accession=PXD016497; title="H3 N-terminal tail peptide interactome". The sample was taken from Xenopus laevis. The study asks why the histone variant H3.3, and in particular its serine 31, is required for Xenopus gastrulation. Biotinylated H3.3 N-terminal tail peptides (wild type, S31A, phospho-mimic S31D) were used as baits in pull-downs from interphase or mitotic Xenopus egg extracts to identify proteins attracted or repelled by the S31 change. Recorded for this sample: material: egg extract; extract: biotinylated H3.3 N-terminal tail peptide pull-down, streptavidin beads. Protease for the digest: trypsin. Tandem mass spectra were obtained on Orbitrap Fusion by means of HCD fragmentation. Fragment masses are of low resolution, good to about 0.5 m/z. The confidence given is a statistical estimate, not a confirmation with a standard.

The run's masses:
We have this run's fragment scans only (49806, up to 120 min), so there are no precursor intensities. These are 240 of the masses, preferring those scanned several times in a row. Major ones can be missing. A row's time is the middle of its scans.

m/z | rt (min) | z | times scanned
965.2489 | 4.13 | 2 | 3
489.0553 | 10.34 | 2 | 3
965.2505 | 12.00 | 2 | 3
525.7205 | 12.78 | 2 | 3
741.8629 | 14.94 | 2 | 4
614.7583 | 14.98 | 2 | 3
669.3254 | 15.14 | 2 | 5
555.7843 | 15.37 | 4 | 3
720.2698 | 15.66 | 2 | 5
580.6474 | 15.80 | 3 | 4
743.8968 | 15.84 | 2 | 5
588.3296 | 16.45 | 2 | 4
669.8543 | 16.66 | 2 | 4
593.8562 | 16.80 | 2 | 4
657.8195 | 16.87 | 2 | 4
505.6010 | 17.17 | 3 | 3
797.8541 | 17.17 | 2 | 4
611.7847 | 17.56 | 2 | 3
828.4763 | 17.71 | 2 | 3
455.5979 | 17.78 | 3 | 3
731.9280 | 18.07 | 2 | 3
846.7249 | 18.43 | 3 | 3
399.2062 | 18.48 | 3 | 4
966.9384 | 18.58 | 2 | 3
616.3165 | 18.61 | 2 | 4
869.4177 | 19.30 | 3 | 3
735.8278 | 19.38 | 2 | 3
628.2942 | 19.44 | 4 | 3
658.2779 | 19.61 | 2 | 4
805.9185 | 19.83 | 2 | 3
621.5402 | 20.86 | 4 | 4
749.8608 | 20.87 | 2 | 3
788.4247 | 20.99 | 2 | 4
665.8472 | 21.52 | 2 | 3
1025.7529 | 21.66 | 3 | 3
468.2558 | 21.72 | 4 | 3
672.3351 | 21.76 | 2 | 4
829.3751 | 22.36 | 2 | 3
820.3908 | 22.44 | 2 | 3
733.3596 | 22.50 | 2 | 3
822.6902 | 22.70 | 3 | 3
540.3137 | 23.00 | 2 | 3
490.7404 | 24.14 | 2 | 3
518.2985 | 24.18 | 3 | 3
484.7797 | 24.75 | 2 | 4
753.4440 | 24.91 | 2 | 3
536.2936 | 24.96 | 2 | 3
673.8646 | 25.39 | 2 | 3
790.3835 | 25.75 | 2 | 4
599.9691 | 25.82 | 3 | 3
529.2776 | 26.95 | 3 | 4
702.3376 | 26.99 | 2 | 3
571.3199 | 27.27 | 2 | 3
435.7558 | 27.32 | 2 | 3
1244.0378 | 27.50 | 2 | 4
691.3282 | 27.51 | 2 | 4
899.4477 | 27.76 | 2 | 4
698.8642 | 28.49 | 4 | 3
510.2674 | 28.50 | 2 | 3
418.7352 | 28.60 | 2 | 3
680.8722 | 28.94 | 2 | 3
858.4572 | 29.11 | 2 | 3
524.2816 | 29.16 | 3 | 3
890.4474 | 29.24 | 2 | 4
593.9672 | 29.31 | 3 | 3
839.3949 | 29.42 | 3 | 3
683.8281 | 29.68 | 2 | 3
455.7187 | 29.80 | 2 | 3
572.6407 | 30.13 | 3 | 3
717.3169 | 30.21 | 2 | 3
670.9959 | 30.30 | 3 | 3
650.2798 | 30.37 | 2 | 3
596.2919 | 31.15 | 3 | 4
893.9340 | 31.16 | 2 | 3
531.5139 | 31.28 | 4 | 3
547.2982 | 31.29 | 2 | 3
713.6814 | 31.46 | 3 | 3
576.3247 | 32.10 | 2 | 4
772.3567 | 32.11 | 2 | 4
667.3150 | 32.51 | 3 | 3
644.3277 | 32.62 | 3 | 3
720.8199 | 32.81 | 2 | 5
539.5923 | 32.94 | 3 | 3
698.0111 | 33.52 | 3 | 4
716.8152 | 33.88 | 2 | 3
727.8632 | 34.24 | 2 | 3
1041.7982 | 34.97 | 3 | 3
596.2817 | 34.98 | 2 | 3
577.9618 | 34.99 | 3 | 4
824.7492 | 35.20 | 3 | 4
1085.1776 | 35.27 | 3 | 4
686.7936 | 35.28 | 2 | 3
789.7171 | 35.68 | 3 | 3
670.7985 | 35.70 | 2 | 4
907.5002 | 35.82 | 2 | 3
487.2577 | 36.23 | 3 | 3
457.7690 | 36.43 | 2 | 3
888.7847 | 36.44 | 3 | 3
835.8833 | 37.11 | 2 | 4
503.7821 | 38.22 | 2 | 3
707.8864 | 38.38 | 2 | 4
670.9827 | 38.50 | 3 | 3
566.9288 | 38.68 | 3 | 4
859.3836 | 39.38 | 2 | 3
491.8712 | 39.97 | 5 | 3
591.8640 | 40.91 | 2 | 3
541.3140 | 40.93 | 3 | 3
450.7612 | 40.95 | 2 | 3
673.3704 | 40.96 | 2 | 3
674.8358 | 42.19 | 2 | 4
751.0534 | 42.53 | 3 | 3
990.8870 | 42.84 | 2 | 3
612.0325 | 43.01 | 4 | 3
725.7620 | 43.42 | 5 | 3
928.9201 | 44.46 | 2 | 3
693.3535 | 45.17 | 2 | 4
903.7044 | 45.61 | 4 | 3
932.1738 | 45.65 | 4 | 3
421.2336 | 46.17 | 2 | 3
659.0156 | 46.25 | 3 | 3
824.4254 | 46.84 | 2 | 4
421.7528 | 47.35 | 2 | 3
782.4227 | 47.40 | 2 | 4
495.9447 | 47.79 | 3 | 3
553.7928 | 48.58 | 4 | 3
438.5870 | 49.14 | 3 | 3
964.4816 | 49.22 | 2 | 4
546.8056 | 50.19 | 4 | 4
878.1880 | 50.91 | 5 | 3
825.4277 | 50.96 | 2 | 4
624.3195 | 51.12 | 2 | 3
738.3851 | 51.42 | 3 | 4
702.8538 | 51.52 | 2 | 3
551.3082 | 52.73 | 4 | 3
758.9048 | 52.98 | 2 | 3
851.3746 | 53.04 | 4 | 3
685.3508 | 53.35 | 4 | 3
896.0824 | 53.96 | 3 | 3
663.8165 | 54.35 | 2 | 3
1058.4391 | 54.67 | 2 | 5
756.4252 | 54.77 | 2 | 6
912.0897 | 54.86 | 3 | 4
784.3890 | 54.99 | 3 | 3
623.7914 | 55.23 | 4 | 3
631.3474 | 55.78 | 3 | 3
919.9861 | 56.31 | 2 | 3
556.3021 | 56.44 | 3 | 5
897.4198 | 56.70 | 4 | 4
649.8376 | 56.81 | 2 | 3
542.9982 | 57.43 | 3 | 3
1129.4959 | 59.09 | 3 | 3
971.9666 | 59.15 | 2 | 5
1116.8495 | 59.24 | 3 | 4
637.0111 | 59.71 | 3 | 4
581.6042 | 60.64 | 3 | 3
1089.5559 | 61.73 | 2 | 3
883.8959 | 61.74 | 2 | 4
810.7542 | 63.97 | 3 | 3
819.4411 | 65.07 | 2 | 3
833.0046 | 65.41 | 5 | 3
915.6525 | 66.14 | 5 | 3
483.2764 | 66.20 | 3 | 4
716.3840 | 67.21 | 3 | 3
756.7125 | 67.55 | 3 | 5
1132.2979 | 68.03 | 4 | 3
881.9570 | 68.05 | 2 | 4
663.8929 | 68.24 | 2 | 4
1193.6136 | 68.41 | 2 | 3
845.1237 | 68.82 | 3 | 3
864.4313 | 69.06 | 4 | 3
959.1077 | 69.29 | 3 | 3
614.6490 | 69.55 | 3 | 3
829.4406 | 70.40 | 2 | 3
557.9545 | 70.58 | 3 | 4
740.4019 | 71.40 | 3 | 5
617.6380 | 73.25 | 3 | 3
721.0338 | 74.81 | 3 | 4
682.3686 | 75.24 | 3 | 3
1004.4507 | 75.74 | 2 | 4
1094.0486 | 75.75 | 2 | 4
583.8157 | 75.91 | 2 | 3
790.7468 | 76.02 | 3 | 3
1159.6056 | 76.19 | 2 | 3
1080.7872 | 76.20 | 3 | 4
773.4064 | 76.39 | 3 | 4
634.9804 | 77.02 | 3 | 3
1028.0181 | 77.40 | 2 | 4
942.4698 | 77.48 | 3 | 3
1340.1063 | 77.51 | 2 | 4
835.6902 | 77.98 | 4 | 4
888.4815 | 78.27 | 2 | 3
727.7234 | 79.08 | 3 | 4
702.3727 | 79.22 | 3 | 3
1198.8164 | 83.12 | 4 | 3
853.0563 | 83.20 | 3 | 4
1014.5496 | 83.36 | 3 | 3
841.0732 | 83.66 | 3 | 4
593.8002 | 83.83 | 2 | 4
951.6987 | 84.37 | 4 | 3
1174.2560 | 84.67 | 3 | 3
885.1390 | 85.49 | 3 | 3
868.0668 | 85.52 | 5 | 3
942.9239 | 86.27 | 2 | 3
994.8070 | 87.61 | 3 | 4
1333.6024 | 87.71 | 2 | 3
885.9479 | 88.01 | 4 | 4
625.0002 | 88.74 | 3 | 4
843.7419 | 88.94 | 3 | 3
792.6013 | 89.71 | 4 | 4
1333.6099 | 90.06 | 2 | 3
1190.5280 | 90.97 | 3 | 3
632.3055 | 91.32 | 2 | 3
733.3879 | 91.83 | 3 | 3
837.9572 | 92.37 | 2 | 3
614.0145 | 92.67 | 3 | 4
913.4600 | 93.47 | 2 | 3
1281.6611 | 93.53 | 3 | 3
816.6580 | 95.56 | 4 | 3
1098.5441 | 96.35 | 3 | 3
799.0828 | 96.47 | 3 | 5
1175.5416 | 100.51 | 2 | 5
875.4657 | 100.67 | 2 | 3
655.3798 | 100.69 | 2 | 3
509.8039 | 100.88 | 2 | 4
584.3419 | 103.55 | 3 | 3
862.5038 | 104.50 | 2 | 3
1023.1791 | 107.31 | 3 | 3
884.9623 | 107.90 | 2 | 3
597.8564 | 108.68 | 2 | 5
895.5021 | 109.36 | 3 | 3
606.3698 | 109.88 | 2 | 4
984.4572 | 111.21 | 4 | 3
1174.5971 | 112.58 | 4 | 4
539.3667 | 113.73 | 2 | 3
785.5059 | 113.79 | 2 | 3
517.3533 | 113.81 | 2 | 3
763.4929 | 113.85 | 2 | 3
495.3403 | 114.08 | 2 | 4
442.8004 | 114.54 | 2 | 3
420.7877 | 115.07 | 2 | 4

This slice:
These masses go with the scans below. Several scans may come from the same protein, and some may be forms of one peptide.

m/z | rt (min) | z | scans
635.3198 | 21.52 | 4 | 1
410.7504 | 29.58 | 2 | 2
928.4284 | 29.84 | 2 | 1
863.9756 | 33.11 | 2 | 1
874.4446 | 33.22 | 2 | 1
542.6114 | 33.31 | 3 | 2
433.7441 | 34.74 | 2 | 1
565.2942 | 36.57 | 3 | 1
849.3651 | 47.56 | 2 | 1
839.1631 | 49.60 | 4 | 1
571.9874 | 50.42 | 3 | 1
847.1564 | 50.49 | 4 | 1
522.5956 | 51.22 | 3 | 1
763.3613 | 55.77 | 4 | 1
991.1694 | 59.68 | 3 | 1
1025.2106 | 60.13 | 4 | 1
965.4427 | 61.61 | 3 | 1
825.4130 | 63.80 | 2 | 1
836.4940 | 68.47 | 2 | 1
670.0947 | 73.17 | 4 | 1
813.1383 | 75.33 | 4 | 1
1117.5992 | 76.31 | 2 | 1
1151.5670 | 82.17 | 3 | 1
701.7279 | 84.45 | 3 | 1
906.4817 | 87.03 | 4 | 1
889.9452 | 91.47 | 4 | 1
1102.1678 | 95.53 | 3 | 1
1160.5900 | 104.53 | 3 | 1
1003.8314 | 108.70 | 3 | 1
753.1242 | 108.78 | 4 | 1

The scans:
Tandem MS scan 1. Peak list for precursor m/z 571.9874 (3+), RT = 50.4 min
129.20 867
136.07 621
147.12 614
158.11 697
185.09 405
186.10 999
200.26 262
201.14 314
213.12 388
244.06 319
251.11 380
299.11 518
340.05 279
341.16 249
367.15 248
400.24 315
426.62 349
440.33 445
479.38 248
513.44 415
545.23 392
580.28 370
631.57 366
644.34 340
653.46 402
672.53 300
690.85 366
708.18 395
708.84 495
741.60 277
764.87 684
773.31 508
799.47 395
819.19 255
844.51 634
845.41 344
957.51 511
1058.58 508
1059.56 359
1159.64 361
Assigned peaks:
- 186.10: b2
- 158.11: a2
- 764.87: y14²⁺
- 844.51: y7
- 147.12: y1
- 299.11: b3
- 957.51: y8
- 773.31: y6
- 1058.58: y9
- 708.84: y13²⁺
- 545.23: y4
- 580.28: y10²⁺
- 1159.64: y10
- 1059.56: y9 13C
- 845.41: y7 13C
- 644.34: y5
- 479.38: y8²⁺
Suggested sequence: NAIANATTLAEVERLK
Certainty: firm

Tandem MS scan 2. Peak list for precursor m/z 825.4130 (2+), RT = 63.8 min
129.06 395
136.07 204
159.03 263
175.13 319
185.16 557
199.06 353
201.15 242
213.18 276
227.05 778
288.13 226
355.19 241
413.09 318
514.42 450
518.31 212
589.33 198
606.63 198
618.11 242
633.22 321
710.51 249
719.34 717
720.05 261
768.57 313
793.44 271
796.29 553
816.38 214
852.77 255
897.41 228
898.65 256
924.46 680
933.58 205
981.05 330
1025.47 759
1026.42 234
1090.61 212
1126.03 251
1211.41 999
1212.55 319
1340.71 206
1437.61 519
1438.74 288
Assigned peaks:
- 1211.41: y9
- 1025.47: y8
- 719.34: y11²⁺
- 924.46: y7
- 185.16: a2
- 796.29: y6
- 1437.61: y11
- 633.22: y5
- 175.13: y1
- 1212.55: y9 13C
- 1438.74: y11 13C
- 213.18: b2
- 159.03: W immonium
- 710.51: y11-H2O²⁺
- 1026.42: y8 13C
- 288.13: y2
- 816.38: p-H2O²⁺
- 518.31: y4
- 1340.71: y10
- 136.07: Y immonium
- 606.63: y9²⁺
Suggested sequence: IVPEWTQYDTEIR
Certainty: firm

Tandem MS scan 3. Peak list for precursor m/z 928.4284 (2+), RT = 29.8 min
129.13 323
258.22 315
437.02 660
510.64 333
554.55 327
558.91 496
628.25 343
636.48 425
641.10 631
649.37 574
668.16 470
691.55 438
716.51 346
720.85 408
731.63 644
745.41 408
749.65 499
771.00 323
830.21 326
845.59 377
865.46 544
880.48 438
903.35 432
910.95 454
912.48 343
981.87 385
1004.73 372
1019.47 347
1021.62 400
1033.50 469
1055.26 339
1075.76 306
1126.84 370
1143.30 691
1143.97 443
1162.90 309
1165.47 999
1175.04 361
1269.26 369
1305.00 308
Assigned peaks: none made
Suggested sequence: none found

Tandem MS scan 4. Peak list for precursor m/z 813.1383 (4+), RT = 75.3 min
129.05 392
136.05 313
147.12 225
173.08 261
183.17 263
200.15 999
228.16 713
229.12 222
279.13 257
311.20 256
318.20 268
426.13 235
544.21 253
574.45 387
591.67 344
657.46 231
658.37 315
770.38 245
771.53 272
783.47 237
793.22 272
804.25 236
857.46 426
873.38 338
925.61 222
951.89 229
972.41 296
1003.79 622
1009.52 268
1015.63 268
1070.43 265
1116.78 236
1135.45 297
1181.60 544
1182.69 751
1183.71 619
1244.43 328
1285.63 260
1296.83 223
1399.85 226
Assigned peaks:
- 200.15: y2-H2O
- 1003.79: b19²⁺
- 129.05: y1-H2O
- 1244.43: y11
- 793.22: b7
- 1015.63: y19²⁺
- 279.13: b2
- 311.20: b5²⁺
- 804.25: b15²⁺
- 147.12: y1
- 925.61: y8
Suggested sequence: MM[+15.9949]VDKDGQVTVTNDGATILGMMDVDHQIAK
Certainty: tentative
Also possible: M[+15.9949]MVDKDGQVTVTNDGATILGMMDVDHQIAK, tentative

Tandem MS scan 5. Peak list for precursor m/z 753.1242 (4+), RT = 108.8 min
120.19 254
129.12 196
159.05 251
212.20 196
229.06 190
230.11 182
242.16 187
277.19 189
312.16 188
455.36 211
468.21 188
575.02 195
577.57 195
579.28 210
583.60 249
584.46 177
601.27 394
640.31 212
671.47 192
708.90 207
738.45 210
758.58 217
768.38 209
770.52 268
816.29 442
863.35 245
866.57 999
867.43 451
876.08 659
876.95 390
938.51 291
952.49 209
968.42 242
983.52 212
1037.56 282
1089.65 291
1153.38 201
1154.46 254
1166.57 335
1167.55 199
Assigned peaks:
- 866.57: y8
- 876.08: y16²⁺
- 867.43: y8 13C
- 601.27: y5
- 770.52: y14²⁺
- 120.19: F immonium
- 159.05: W immonium
- 738.45: y6
- 768.38: b7-NH3
- 1153.38: y10
- 129.12: y1-H2O
- 577.57: y10²⁺
- 671.47: b6
- 229.06: b2
- 312.16: b3-H2O
Suggested sequence: LDTLLDNLFVDPNTGDIWTGAHPNGWK
Certainty: tentative
Also possible: LDTLLDNLFVDPNTGDLWTGAHPNGWK, tentative

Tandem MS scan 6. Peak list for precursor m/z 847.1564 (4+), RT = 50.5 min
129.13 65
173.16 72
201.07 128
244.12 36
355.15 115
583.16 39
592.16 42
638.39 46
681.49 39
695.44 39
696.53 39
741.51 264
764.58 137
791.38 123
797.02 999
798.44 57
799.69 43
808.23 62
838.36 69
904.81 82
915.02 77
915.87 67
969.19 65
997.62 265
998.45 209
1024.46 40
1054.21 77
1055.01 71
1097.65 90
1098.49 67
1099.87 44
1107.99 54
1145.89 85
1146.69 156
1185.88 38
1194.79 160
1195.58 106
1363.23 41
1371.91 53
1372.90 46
Assigned peaks:
- 797.02: y21³⁺
- 997.62: y17²⁺
- 741.51: b7 or y12²⁺
- 1194.79: y21²⁺
- 764.58: y20³⁺
- 201.07: b2
- 1097.65: y19²⁺
- 1145.89: b23²⁺ or y20²⁺
- 904.81: y15²⁺
- 1054.21: y18²⁺
- 915.02: y25³⁺
- 173.16: a2
- 969.19: y16²⁺
- 1371.91: y25²⁺
Suggested sequence: SLSQPMPAGEPPSLGENPDGLSQEQLEHRER
Certainty: good

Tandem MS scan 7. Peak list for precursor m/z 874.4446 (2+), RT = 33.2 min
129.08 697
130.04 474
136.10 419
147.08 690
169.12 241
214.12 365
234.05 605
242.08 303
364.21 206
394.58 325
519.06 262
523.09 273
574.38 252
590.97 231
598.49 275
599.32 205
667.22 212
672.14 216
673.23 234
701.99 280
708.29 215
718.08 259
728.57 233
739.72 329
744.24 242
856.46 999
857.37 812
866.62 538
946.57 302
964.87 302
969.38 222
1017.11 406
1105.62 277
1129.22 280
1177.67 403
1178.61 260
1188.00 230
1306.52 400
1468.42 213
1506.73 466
Assigned peaks:
- 129.08: y1-H2O
- 147.08: y1
- 234.05: y2
- 1506.73: y14
- 1306.52: y12
- 214.12: a2
- 242.08: b2
- 708.29: b13²⁺
- 667.22: b6-H2O
Suggested sequence: QLSLQDDSSRLDGVSK
Certainty: good

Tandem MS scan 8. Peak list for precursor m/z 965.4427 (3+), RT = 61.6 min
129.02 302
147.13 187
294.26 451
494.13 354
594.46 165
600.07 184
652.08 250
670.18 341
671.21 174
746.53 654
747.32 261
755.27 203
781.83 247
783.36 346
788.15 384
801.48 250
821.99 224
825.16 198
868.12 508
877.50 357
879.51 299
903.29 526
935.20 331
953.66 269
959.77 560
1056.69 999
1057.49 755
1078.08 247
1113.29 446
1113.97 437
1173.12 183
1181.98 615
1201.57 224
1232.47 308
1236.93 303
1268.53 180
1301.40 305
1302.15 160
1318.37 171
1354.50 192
Assigned peaks:
- 1056.69: y18²⁺
- 746.53: y12²⁺
- 1181.98: y20²⁺
- 959.77: p-H2O³⁺
- 903.29: b17²⁺
- 868.12: b24³⁺
- 294.26: y2
- 1113.29: y19²⁺
- 788.15: y20³⁺
- 877.50: y7 or y14²⁺
- 494.13: y4
- 783.36: b8
- 670.18: b7
- 935.20: y15²⁺
- 1232.47: y21²⁺
- 1301.40: b24²⁺
- 1236.93: b23²⁺
- 129.02: y1-H2O
- 879.51: b10-H2O or y23³⁺
- 652.08: b7-H2O
- 1078.08: b20²⁺
- 821.99: y21³⁺
- 755.27: a8
- 147.13: y1
- 671.21: b7 13C
- 1318.37: y23²⁺
Suggested sequence: STAGDTHLGGEDFDNRMVNHFVAEFK
Certainty: firm

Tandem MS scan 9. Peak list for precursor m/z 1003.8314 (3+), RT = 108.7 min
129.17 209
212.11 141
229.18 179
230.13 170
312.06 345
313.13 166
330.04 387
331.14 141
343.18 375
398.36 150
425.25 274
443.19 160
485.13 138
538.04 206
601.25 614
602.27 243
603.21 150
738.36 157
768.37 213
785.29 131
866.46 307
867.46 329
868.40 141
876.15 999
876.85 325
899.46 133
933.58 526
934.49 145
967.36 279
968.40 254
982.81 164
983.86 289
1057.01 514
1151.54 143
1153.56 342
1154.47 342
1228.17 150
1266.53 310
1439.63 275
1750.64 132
Assigned peaks:
- 876.15: y16²⁺
- 601.25: y5
- 933.58: y17²⁺
- 330.04: b3
- 312.06: b3-H2O
- 1153.56: y10
- 1266.53: y11
- 866.46: y8
- 967.36: y9
- 1439.63: y26-H2O²⁺
- 425.25: b4-H2O
- 602.27: y5 13C
- 768.37: b7-NH3
- 129.17: y1-H2O
- 229.18: b2
- 982.81: y18²⁺
- 443.19: b4
- 738.36: y6
- 1750.64: y16
- 785.29: b7
Suggested sequence: LDTLLDNLFVDPNTGDIWTGAHPNGWK
Certainty: tentative
Also possible: LDTLLDNLFVDPNTGDLWTGAHPNGWK, tentative

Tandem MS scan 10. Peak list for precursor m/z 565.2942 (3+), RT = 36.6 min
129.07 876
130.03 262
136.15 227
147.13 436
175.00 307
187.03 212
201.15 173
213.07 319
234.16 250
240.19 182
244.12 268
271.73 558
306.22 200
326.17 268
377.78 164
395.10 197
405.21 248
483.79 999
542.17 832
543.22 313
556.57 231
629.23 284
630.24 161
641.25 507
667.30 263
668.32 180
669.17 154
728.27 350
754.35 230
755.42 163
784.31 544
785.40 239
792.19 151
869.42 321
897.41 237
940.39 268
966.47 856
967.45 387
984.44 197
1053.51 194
Assigned peaks:
- 483.79: y8²⁺
- 129.07: b2²⁺
- 966.47: y8
- 542.17: y4
- 271.73: y4²⁺
- 641.25: y5
- 967.45: y8 13C
- 728.27: b7
- 869.42: y7
- 543.22: y4 13C
- 175.00: y1
- 629.23: b6
- 940.39: b9
- 405.21: y3
- 754.35: y6
- 306.22: y2 or b6-H2O²⁺
- 1053.51: b10
- 377.78: y6²⁺
Suggested sequence: KQGEEGVPDLVHVMR
Certainty: firm

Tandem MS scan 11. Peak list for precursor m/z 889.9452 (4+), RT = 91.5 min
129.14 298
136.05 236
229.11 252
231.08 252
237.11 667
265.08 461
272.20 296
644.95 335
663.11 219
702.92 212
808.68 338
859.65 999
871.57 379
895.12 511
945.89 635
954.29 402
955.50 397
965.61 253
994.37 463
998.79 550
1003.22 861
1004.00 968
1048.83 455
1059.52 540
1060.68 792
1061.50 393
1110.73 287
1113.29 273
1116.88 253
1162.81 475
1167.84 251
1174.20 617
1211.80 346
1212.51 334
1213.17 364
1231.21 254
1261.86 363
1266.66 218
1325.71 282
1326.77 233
Assigned peaks:
- 859.65: y14²⁺
- 1003.22: y17²⁺
- 945.89: y16²⁺
- 1059.52: y18²⁺
- 895.12: y15²⁺
- 644.95: y10²⁺
- 1325.71: b12
- 965.61: y7-H2O
- 136.05: Y immonium
- 1326.77: b12 13C
- 663.11: y17-H2O³⁺ or b12²⁺
Suggested sequence: KVVLDGEEVQIDILDTAGQEDYAAIRDNYFR at M+1
Certainty: speculative
Also possible: KVVLDGEEVQIDILDTAGQEDYAAIRDN[+0.9840]YFR, speculative

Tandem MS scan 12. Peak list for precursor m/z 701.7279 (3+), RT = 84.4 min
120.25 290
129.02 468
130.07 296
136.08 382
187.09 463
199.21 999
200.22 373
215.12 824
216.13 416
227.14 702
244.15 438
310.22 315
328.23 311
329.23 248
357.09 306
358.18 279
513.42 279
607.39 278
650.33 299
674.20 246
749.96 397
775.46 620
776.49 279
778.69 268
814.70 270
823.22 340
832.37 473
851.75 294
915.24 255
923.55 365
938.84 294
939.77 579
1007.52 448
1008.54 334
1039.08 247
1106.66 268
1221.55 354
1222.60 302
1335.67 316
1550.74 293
Assigned peaks:
- 199.21: a2
- 227.14: b2
- 775.46: y13²⁺
- 832.37: y14²⁺
- 129.02: y1-H2O
- 1007.52: y8
- 1221.55: y10
- 1008.54: y8 13C
- 310.22: b3-H2O
- 328.23: b3
- 1222.60: y10 13C
- 650.33: y5
- 938.84: y16²⁺
- 1106.66: y9
Suggested sequence: ILTLISQIDVNNEFDKLK
Certainty: good

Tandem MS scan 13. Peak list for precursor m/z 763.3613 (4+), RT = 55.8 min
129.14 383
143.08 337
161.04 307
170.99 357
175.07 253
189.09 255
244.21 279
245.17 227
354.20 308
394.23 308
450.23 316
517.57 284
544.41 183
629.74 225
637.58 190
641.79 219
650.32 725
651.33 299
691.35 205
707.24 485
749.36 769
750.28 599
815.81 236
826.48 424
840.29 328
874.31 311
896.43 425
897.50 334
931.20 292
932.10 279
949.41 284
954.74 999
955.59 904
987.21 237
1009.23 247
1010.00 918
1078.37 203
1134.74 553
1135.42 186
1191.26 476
Relative to scan 8, this peptide measures about 156.11 Da heavier. Shared peaks include that scan's b20²⁺. Moved by the same mass, divided by the ion's charge: scan 8's y2 to 450.23 (y3 here), y4 to 650.32 (y5 here), y18²⁺ to 1134.74 (y19²⁺ here), y19²⁺ to 1191.26 (y20²⁺ here).
Assigned peaks:
- 749.36: y6
- 650.32: y5
- 1134.74: y19²⁺
- 1191.26: y20²⁺
- 896.43: y7
- 170.99: b2-H2O
- 840.29: b9
- 450.23: y3
- 161.04: a2
- 651.33: y5 13C
- 931.20: y24³⁺
- 517.57: y8²⁺
- 189.09: b2
- 175.07: y1
- 1009.23: b19²⁺
- 1078.37: b20²⁺
- 637.58: y15³⁺
Suggested sequence: STAGDTHLGGEDFDNRMVNHFVAEFKR
Certainty: firm

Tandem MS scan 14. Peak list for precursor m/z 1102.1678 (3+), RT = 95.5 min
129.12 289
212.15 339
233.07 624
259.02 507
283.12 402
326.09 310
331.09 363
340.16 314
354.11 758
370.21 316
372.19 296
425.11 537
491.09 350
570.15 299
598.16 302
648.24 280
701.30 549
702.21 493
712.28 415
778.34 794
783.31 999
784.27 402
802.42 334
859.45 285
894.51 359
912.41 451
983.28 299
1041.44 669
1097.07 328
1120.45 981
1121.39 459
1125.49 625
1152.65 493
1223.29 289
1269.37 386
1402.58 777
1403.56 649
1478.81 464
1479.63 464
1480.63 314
Assigned peaks:
- 1120.45: b12
- 778.34: b8
- 1402.58: y15
- 1403.56: y15 13C
- 233.07: y2
- 1121.39: b12 13C
- 491.09: y4
- 802.42: y7
- 1223.29: b29²⁺
- 859.45: y8
Suggested sequence: LYQGAGGMPGGMPGGFPGAGAAPSGGASSGPTIEEVD
Certainty: tentative

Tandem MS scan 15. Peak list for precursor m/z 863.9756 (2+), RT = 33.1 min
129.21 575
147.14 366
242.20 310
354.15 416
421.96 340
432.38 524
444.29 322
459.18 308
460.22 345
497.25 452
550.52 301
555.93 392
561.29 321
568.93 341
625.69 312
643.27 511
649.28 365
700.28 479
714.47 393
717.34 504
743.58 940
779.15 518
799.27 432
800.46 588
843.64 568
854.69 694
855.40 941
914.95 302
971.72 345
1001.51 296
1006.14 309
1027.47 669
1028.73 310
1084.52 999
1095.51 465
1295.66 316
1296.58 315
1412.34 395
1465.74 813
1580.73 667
Assigned peaks:
- 1084.52: b11
- 743.58: y14²⁺
- 1465.74: b15
- 854.69: p-H2O²⁺
- 1027.47: b10
- 1580.73: b16
- 779.15: y15²⁺
- 643.27: y6
- 700.28: y7
- 147.14: y1
- 1295.66: b13
- 1296.58: b13 13C
- 242.20: b3
- 1001.51: y10
Suggested sequence: AVANTLRTSLGPNGLDK
Certainty: firm

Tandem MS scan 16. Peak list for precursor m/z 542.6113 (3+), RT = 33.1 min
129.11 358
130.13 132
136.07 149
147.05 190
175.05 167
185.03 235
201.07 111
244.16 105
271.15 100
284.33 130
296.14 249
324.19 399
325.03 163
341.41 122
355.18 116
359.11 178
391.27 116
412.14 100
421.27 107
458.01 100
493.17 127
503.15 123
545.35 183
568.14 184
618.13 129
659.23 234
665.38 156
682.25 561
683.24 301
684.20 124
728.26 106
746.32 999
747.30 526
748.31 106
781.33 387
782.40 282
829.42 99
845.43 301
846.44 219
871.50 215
Assigned peaks:
- 746.32: y7
- 682.25: b5
- 747.30: y7 13C
- 324.19: b2
- 781.33: b6
- 129.11: y1-H2O
- 845.43: y8
- 683.24: b5 13C
- 296.14: a2
- 659.23: y6
- 147.05: y1
- 568.14: b4
- 391.27: b6²⁺
- 421.27: b3
- 244.16: y2
Suggested sequence: HWPFNVVSDSGRPK
Certainty: firm

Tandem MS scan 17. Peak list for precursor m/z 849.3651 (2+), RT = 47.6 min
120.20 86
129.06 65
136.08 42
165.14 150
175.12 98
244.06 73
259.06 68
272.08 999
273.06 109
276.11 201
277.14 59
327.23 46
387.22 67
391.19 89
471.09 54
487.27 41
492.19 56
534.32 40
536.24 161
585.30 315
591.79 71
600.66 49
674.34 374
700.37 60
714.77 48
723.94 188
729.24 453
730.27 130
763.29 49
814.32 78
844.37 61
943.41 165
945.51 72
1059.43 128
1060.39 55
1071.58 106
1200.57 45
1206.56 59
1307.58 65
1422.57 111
Assigned peaks:
- 272.08: y2
- 729.24: y6
- 276.11: b2
- 730.27: y6 13C
- 1059.43: y9
- 1422.57: y12
- 175.12: y1
- 391.19: b3
- 945.51: y8
- 259.06: b2-NH3
- 387.22: y3
- 1307.58: y11
- 844.37: y7
- 1206.56: y10
- 492.19: b4
- 1060.39: y9 13C
Suggested sequence: FQDTFNTDPNMDPR
Certainty: firm

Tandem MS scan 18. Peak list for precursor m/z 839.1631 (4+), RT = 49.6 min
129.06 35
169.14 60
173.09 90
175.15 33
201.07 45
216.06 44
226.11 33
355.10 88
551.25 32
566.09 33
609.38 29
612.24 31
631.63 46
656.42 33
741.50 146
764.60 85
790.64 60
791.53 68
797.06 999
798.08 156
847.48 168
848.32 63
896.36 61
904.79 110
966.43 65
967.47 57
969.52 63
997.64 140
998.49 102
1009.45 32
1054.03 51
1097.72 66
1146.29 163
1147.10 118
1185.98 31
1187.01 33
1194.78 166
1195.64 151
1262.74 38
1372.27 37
Assigned peaks:
- 797.06: y21³⁺
- 847.48: y14²⁺
- 1194.78: y21²⁺
- 1146.29: y20²⁺
- 741.50: y12²⁺
- 997.64: y17²⁺
- 904.79: y15²⁺
- 173.09: a2
- 764.60: y20³⁺
- 1097.72: y19²⁺
- 966.43: b10
- 1054.03: y18²⁺
- 201.07: b2
- 656.42: y10²⁺
- 175.15: y1
- 612.24: b6
Suggested sequence: SLSQPVPAGEPPSLGENPDGLSQEQLEHRER
Certainty: good

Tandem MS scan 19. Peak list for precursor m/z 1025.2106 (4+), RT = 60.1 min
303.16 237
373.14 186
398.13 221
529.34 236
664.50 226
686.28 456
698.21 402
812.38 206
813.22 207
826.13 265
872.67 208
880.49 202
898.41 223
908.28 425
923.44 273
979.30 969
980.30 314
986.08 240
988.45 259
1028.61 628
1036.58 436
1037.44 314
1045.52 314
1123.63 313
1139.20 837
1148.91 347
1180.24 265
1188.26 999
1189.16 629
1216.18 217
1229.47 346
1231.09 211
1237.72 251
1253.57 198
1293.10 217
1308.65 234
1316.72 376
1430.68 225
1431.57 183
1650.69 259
Assigned peaks:
- 1188.26: y20²⁺
- 1139.20: y20-H3PO4²⁺
- 1028.61: y17²⁺
- 1036.58: b10
- 908.28: b9
- 698.21: b7
- 1316.72: y11-H3PO4
- 1229.47: y9
- 1037.44: b10 13C
- 1123.63: b11
- 923.44: y15²⁺
- 1237.72: y21²⁺
- 303.16: y2
- 529.34: y4
- 1308.65: b35³⁺
- 398.13: b8²⁺
- 1293.10: y22-H2O²⁺
- 813.22: b15²⁺
- 880.49: a9
- 1253.57: y22-H3PO4²⁺
- 373.14: y6-H3PO4²⁺
Suggested sequence: TIGHSSDPLQSEDQEVGFDPLQSDTGKQEEFS[+79.9663]PEKR
Certainty: fair
Also possible: TIGHSSDPLQSEDQEVGFDPLQS[+79.9663]DTGKQEEFSPEKR, speculative

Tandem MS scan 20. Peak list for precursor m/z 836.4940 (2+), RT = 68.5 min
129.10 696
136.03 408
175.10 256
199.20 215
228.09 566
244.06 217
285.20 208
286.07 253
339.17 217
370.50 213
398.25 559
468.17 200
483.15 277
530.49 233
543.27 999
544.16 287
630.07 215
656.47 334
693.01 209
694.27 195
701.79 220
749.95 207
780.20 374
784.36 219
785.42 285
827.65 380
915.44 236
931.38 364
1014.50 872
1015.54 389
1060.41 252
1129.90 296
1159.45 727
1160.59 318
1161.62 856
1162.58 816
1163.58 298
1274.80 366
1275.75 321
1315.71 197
Assigned peaks:
- 543.27: y5
- 1014.50: y9
- 1161.62: y10
- 398.25: b4
- 1015.54: y9 13C
- 827.65: p-H2O²⁺
- 780.20: y14²⁺
- 1274.80: y11
- 656.47: y6
- 1275.75: y11 13C
- 1129.90: b10
- 544.16: y5 13C
- 483.15: a5
- 701.79: y12²⁺
- 784.36: y7
- 693.01: b13²⁺ or y12-H2O²⁺
Suggested sequence: LGVQIFTEKLPSARL
Certainty: firm

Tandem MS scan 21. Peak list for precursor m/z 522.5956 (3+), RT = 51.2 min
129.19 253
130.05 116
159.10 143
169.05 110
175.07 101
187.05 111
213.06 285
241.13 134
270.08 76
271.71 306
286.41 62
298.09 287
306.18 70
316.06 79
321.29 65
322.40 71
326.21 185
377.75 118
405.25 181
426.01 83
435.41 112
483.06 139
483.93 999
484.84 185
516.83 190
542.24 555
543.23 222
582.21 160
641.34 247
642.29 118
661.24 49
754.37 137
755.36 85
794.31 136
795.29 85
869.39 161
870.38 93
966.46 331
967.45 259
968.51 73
Against scan 10, this peptide measures about 128.10 Da lighter. Recurring here: scan 10's y4, y4²⁺, y5, y6, y6²⁺, y7, y8 and y8²⁺.
Assigned peaks:
- 483.93: y8²⁺
- 542.24: y4
- 966.46: y8
- 271.71: y4²⁺
- 298.09: b3-NH3
- 967.45: y8 13C
- 641.34: y5
- 543.23: y4 13C
- 516.83: p-H2O³⁺
- 405.25: y3
- 869.39: y7
- 582.21: b6-H2O
- 754.37: y6
- 794.31: b8-H2O
- 642.29: y5 13C
- 377.75: y6²⁺
- 435.41: y7²⁺
- 169.05: b2-NH3
- 175.07: y1
- 870.38: y7 13C
- 755.36: y6 13C
- 795.29: b8-H2O 13C
- 306.18: y2
- 321.29: y5²⁺
Suggested sequence: QGEEGVPDLVHVMR
Certainty: firm

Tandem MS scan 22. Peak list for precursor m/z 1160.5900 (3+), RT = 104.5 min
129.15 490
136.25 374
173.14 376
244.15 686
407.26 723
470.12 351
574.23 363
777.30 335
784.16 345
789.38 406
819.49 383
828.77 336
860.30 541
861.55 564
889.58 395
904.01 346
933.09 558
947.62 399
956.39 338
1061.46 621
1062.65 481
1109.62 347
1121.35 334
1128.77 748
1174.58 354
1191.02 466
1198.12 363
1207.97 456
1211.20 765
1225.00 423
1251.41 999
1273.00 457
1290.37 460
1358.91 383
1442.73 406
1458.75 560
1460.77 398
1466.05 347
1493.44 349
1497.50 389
Assigned peaks:
- 407.26: y3
- 244.15: y2
- 1061.46: y9
- 1458.75: y13
- 860.30: y7
- 129.15: y1-H2O
- 1062.65: y9 13C
- 947.62: y8
- 1358.91: b27²⁺
- 136.25: Y immonium
- 1174.58: y10
- 904.01: b18²⁺
Suggested sequence: AAETDPGMVHLALGNDLTTLGLNLNSPENLYPK at M+1
Certainty: good

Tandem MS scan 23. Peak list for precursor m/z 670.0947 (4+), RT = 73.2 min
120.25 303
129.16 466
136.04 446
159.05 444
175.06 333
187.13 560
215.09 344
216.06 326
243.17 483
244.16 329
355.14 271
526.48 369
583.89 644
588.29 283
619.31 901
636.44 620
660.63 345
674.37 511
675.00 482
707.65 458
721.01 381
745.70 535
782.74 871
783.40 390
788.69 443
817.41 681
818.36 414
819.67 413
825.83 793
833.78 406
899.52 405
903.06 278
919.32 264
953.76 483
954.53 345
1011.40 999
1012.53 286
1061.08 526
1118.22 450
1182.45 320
Assigned peaks:
- 1011.40: y18²⁺
- 817.41: y7
- 187.13: b2
- 674.37: y18³⁺
- 953.76: y17²⁺
- 707.65: y19³⁺
- 1118.22: y20²⁺
- 159.05: a2
- 788.69: y21³⁺
- 818.36: y7 13C
- 526.48: y9²⁺ or y4-H2O
- 175.06: y1
- 1182.45: y21²⁺
- 120.25: F immonium
- 903.06: y16²⁺
Suggested sequence: VSQQDVDTLLREGANSFGESLQKR
Certainty: firm

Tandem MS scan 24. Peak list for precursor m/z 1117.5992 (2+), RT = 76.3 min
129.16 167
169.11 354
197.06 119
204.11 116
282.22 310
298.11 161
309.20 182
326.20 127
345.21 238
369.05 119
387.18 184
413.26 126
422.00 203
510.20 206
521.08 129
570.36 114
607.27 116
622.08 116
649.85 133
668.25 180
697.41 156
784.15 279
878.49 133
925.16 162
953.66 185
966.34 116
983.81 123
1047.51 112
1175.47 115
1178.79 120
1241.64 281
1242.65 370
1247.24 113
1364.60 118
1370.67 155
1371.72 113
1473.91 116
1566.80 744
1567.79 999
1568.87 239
Assigned peaks:
- 1566.80: y15
- 1241.64: y12
- 784.15: y15²⁺
- 345.21: y3
- 387.18: b4
- 668.25: b7
- 129.16: y1-H2O
- 298.11: b3-H2O
- 1370.67: y13
- 369.05: b4-H2O
- 1371.72: y13 13C
Suggested sequence: VESAPALPVEPIENVSASVPTK
Certainty: tentative

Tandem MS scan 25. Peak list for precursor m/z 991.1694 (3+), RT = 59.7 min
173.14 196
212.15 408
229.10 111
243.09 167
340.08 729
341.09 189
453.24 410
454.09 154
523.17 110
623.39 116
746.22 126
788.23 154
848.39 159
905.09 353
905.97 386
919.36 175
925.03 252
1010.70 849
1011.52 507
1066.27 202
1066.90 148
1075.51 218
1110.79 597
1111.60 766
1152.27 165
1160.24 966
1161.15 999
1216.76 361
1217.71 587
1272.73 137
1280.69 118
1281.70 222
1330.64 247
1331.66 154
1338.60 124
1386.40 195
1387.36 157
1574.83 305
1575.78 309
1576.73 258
Assigned peaks:
- 1160.24: y20²⁺
- 1010.70: y17²⁺
- 1110.79: y19²⁺
- 1216.76: y21²⁺
- 905.09: y15²⁺
- 1575.78: y13 13C
- 1574.83: y13
- 1330.64: y11
- 1075.51: y18²⁺
- 1066.27: y18-H2O²⁺
- 173.14: a2
- 1386.40: y24²⁺
- 919.36: y7
- 788.23: y13²⁺
- 1331.66: y11 13C
- 1280.69: y22²⁺
- 523.17: b5-NH3
Suggested sequence: SLPNQIVAEPNPHPFPSVQQMQQTQR
Certainty: good

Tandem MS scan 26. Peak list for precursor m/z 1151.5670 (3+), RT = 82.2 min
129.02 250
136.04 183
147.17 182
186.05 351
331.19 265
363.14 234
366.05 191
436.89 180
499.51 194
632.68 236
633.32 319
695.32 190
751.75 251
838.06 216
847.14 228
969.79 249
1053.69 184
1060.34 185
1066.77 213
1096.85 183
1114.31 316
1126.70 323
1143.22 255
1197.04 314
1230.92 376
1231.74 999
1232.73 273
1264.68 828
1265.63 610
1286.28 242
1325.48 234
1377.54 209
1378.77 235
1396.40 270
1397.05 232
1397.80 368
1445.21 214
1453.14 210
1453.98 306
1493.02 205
Assigned peaks:
- 1264.68: y11
- 1265.63: y11 13C
- 1230.92: y22²⁺
- 186.05: b2
- 1396.40: y25²⁺
- 331.19: y3
- 1143.22: b21²⁺
- 129.02: y1-H2O
- 632.68: y11²⁺
- 1453.14: y26²⁺
- 1377.54: y12
- 1493.02: y13
- 695.32: y6
- 1053.69: y9
- 136.04: Y immonium
- 147.17: y1
Suggested sequence: GQYQALSQDPNSLSNLDQDLPNNMIHQVAIK at M+1
Certainty: speculative
Also possible: GQYQALSQDPNSLSNLDQDLPN[+0.9840]NMIHQVAIK, speculative; GQYQALSQDPN[+0.9840]SLSNLDQDLPNNMIHQVAIK, speculative; GQYQALSQDPNSLSN[+0.9840]LDQDLPNNMIHQVAIK, speculative

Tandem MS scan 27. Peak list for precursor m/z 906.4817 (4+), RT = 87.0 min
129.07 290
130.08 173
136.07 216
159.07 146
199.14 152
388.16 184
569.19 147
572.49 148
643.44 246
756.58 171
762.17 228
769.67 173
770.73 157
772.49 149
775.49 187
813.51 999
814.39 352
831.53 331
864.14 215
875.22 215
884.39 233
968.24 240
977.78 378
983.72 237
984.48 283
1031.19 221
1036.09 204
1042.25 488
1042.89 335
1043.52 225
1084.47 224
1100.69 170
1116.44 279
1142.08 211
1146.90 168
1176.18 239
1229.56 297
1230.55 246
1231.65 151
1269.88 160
Assigned peaks:
- 813.51: y9
- 1042.25: b19²⁺
- 977.78: b18²⁺
- 814.39: y9 13C
- 831.53: b7
- 1229.56: b11
- 129.07: y1-H2O
- 1116.44: b10
- 1230.55: b11 13C
- 643.44: y7
- 983.72: y11 or y30³⁺
- 1084.47: y12
- 388.16: y4
- 756.58: y8
- 572.49: y6
- 159.07: y3²⁺
Suggested sequence: MVEDAERDGILKPGDTIIEPTSGNTGIGLALAAAVK
Certainty: good

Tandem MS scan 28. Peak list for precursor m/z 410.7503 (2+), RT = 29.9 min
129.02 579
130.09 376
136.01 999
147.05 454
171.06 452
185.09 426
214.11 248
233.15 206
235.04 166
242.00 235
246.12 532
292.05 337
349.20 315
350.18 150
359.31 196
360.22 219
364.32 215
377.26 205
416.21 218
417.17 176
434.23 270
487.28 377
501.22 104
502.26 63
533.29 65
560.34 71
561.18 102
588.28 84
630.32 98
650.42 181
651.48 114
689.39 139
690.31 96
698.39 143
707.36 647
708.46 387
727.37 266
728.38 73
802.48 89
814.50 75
Assigned peaks:
- 136.01: Y immonium
- 707.36: y7
- 129.02: y1-H2O
- 246.12: y2
- 147.05: y1
- 171.06: b2
- 708.46: y7 13C
- 487.28: y5
- 434.23: a5
- 416.21: y4
- 359.31: y3
- 650.42: y6
- 689.39: y7-H2O
Suggested sequence: LGYAGIVK
Certainty: firm

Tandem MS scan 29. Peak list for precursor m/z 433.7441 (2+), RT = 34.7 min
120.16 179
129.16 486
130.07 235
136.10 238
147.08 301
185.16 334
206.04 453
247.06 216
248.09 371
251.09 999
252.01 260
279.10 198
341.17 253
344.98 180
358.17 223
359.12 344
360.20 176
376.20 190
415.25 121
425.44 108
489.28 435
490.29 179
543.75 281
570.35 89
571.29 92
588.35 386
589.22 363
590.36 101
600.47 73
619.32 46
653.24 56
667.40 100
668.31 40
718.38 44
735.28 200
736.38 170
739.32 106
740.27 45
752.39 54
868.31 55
Assigned peaks:
- 251.09: a2
- 129.16: y1-H2O
- 489.28: y4
- 588.35: y5
- 248.09: y2
- 359.12: y3-NH3 or y6-H2O²⁺
- 147.08: y1
- 358.17: y3-H2O
- 735.28: y6
- 279.10: b2
- 376.20: y3
- 120.16: F immonium
- 490.29: y4 13C
- 571.29: y5-NH3
- 570.35: y5-H2O
- 619.32: b5
- 718.38: y6-NH3
Suggested sequence: MFVLQTK
Certainty: firm

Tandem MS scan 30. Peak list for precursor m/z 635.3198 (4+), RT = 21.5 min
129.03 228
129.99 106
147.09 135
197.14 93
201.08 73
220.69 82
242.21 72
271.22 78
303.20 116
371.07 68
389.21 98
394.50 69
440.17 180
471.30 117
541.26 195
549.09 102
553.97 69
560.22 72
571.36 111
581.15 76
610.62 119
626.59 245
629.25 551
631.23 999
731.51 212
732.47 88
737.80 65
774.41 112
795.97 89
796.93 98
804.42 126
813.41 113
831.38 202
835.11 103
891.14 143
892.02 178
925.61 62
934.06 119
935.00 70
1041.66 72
Assigned peaks:
- 631.23: p-H2O⁴⁺
- 629.25: b6 or b11²⁺
- 541.26: y5
- 440.17: y4
- 804.42: y22³⁺
- 934.06: b17-H2O²⁺
- 471.30: y9²⁺ or y13³⁺
- 303.20: y3
- 835.11: y15²⁺ or b15²⁺
- 220.69: y4²⁺
- 271.22: y5²⁺
- 371.07: y7²⁺
Suggested sequence: QAEQDGKLEEERLAAESITHGAR
Certainty: firm

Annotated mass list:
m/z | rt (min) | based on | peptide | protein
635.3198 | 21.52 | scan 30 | QAEQDGKLEEERLAAESITHGAR | tbcb.S
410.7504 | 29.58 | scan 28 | LGYAGIVK | T-complex protein 1 subunit epsilon (A0A974GZ61)
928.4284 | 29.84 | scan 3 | unknown | -
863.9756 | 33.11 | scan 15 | AVANTLRTSLGPNGLDK | T-complex protein 1 subunit epsilon (A0A974GZ61)
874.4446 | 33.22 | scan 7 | QLSLQDDSSRLDGVSK | nup205.S
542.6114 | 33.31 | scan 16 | HWPFNVVSDSGRPK | a variant or close relative of hspa8.L
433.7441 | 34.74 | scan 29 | MFVLQTK | pfdn1.L
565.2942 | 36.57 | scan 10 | KQGEEGVPDLVHVMR | ppm1a.S
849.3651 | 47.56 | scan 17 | FQDTFNTDPNMDPR | nup205.S
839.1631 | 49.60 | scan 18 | SLSQPVPAGEPPSLGENPDGLSQEQLEHRER | Bcl9
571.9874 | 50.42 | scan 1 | NAIANATTLAEVERLK | a variant or close relative of snrpa1.S
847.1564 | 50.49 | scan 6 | SLSQPMPAGEPPSLGENPDGLSQEQLEHRER | a variant or close relative of Bcl9
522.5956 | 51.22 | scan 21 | QGEEGVPDLVHVMR | ppm1a.S
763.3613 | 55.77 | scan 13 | STAGDTHLGGEDFDNRMVNHFVAEFKR | hspa8.L
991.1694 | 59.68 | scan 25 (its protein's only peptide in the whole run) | SLPNQIVAEPNPHPFPSVQQMQQTQR | tbc1d5.L (rests on one peptide)
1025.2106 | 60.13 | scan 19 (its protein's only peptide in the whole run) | TIGHSSDPLQSEDQEVGFDPLQSDTGKQEEFS[+79.9663]PEKR (site uncertain) | tbc1d5.L (rests on one peptide)
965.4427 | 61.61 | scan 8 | STAGDTHLGGEDFDNRMVNHFVAEFK | hspa8.L
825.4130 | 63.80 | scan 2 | IVPEWTQYDTEIR | uggt2.L
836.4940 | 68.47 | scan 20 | LGVQIFTEKLPSARL | gnpat.S
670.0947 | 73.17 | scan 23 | VSQQDVDTLLREGANSFGESLQKR | nup205.S
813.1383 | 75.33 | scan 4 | MM[+15.9949]VDKDGQVTVTNDGATILGMMDVDHQIAK (site uncertain) | a variant or close relative of T-complex protein 1 subunit epsilon (A0A974GZ61)
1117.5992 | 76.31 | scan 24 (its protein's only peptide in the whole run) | VESAPALPVEPIENVSASVPTK (uncertain) | fnbp4.L, if the peptide is right (rests on one peptide)
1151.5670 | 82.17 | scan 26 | GQYQALSQDPNSLSNLDQDLPNNMIHQVAIK at M+1 (only a guess) | uggt2.L, if the peptide is right
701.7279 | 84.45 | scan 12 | ILTLISQIDVNNEFDKLK | nup205.S
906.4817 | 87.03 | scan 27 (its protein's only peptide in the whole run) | MVEDAERDGILKPGDTIIEPTSGNTGIGLALAAAVK | cbs.L (rests on one peptide)
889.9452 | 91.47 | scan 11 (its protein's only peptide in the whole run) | KVVLDGEEVQIDILDTAGQEDYAAIRDNYFR at M+1 (only a guess) | ralb-a (or a close relative), if the peptide is right (rests on one peptide)
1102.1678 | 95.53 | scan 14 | LYQGAGGMPGGMPGGFPGAGAAPSGGASSGPTIEEVD (uncertain) | hspa8.L, if the peptide is right
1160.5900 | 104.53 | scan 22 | AAETDPGMVHLALGNDLTTLGLNLNSPENLYPK at M+1 | CCR4-NOT transcription complex subunit 2 (Q6GPN8)
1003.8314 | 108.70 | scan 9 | LDTLLDNLFVDPNTGDIWTGAHPNGWK (I or L uncertain) | pon2.L
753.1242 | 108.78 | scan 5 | LDTLLDNLFVDPNTGDIWTGAHPNGWK (I or L uncertain) | pon2.L

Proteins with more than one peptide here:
- Scans 4, 15 and 28: 3 peptides of T-complex protein 1 subunit epsilon (XELAEV_18000429mg, A0A974GZ61) or of its close relatives.
- Scans 6 and 18: 2 peptides of B-cell lymphoma 9 (Bcl9, D0EUZ9) or of its close relatives.
- Scans 7, 12, 17 and 23: 4 peptides of MGC83295 protein (nup205.S, Q642R6). These scans cover residues 186-203, 1729-1744, 1934-1947 and 1954-1977 of its 2011 residues.
- Scans 8, 13 and 16: 3 peptides of Heat shock 70 kDa protein (hspa8.L, Q7ZTK6) or of its close relatives. Scan 14 may belong here too.
- Scans 10 and 21: 2 peptides of Protein phosphatase 1A (ppm1a.S, Q8AVG2). These scans cover residues 322-336 of its 383 residues.
- Scans 19 and 25: 2 peptides of TBC1 domain family member 5 (tbc1d5.L, A0A1L8FW90). These scans cover residues 4-39 and 500-525 of its 800 residues.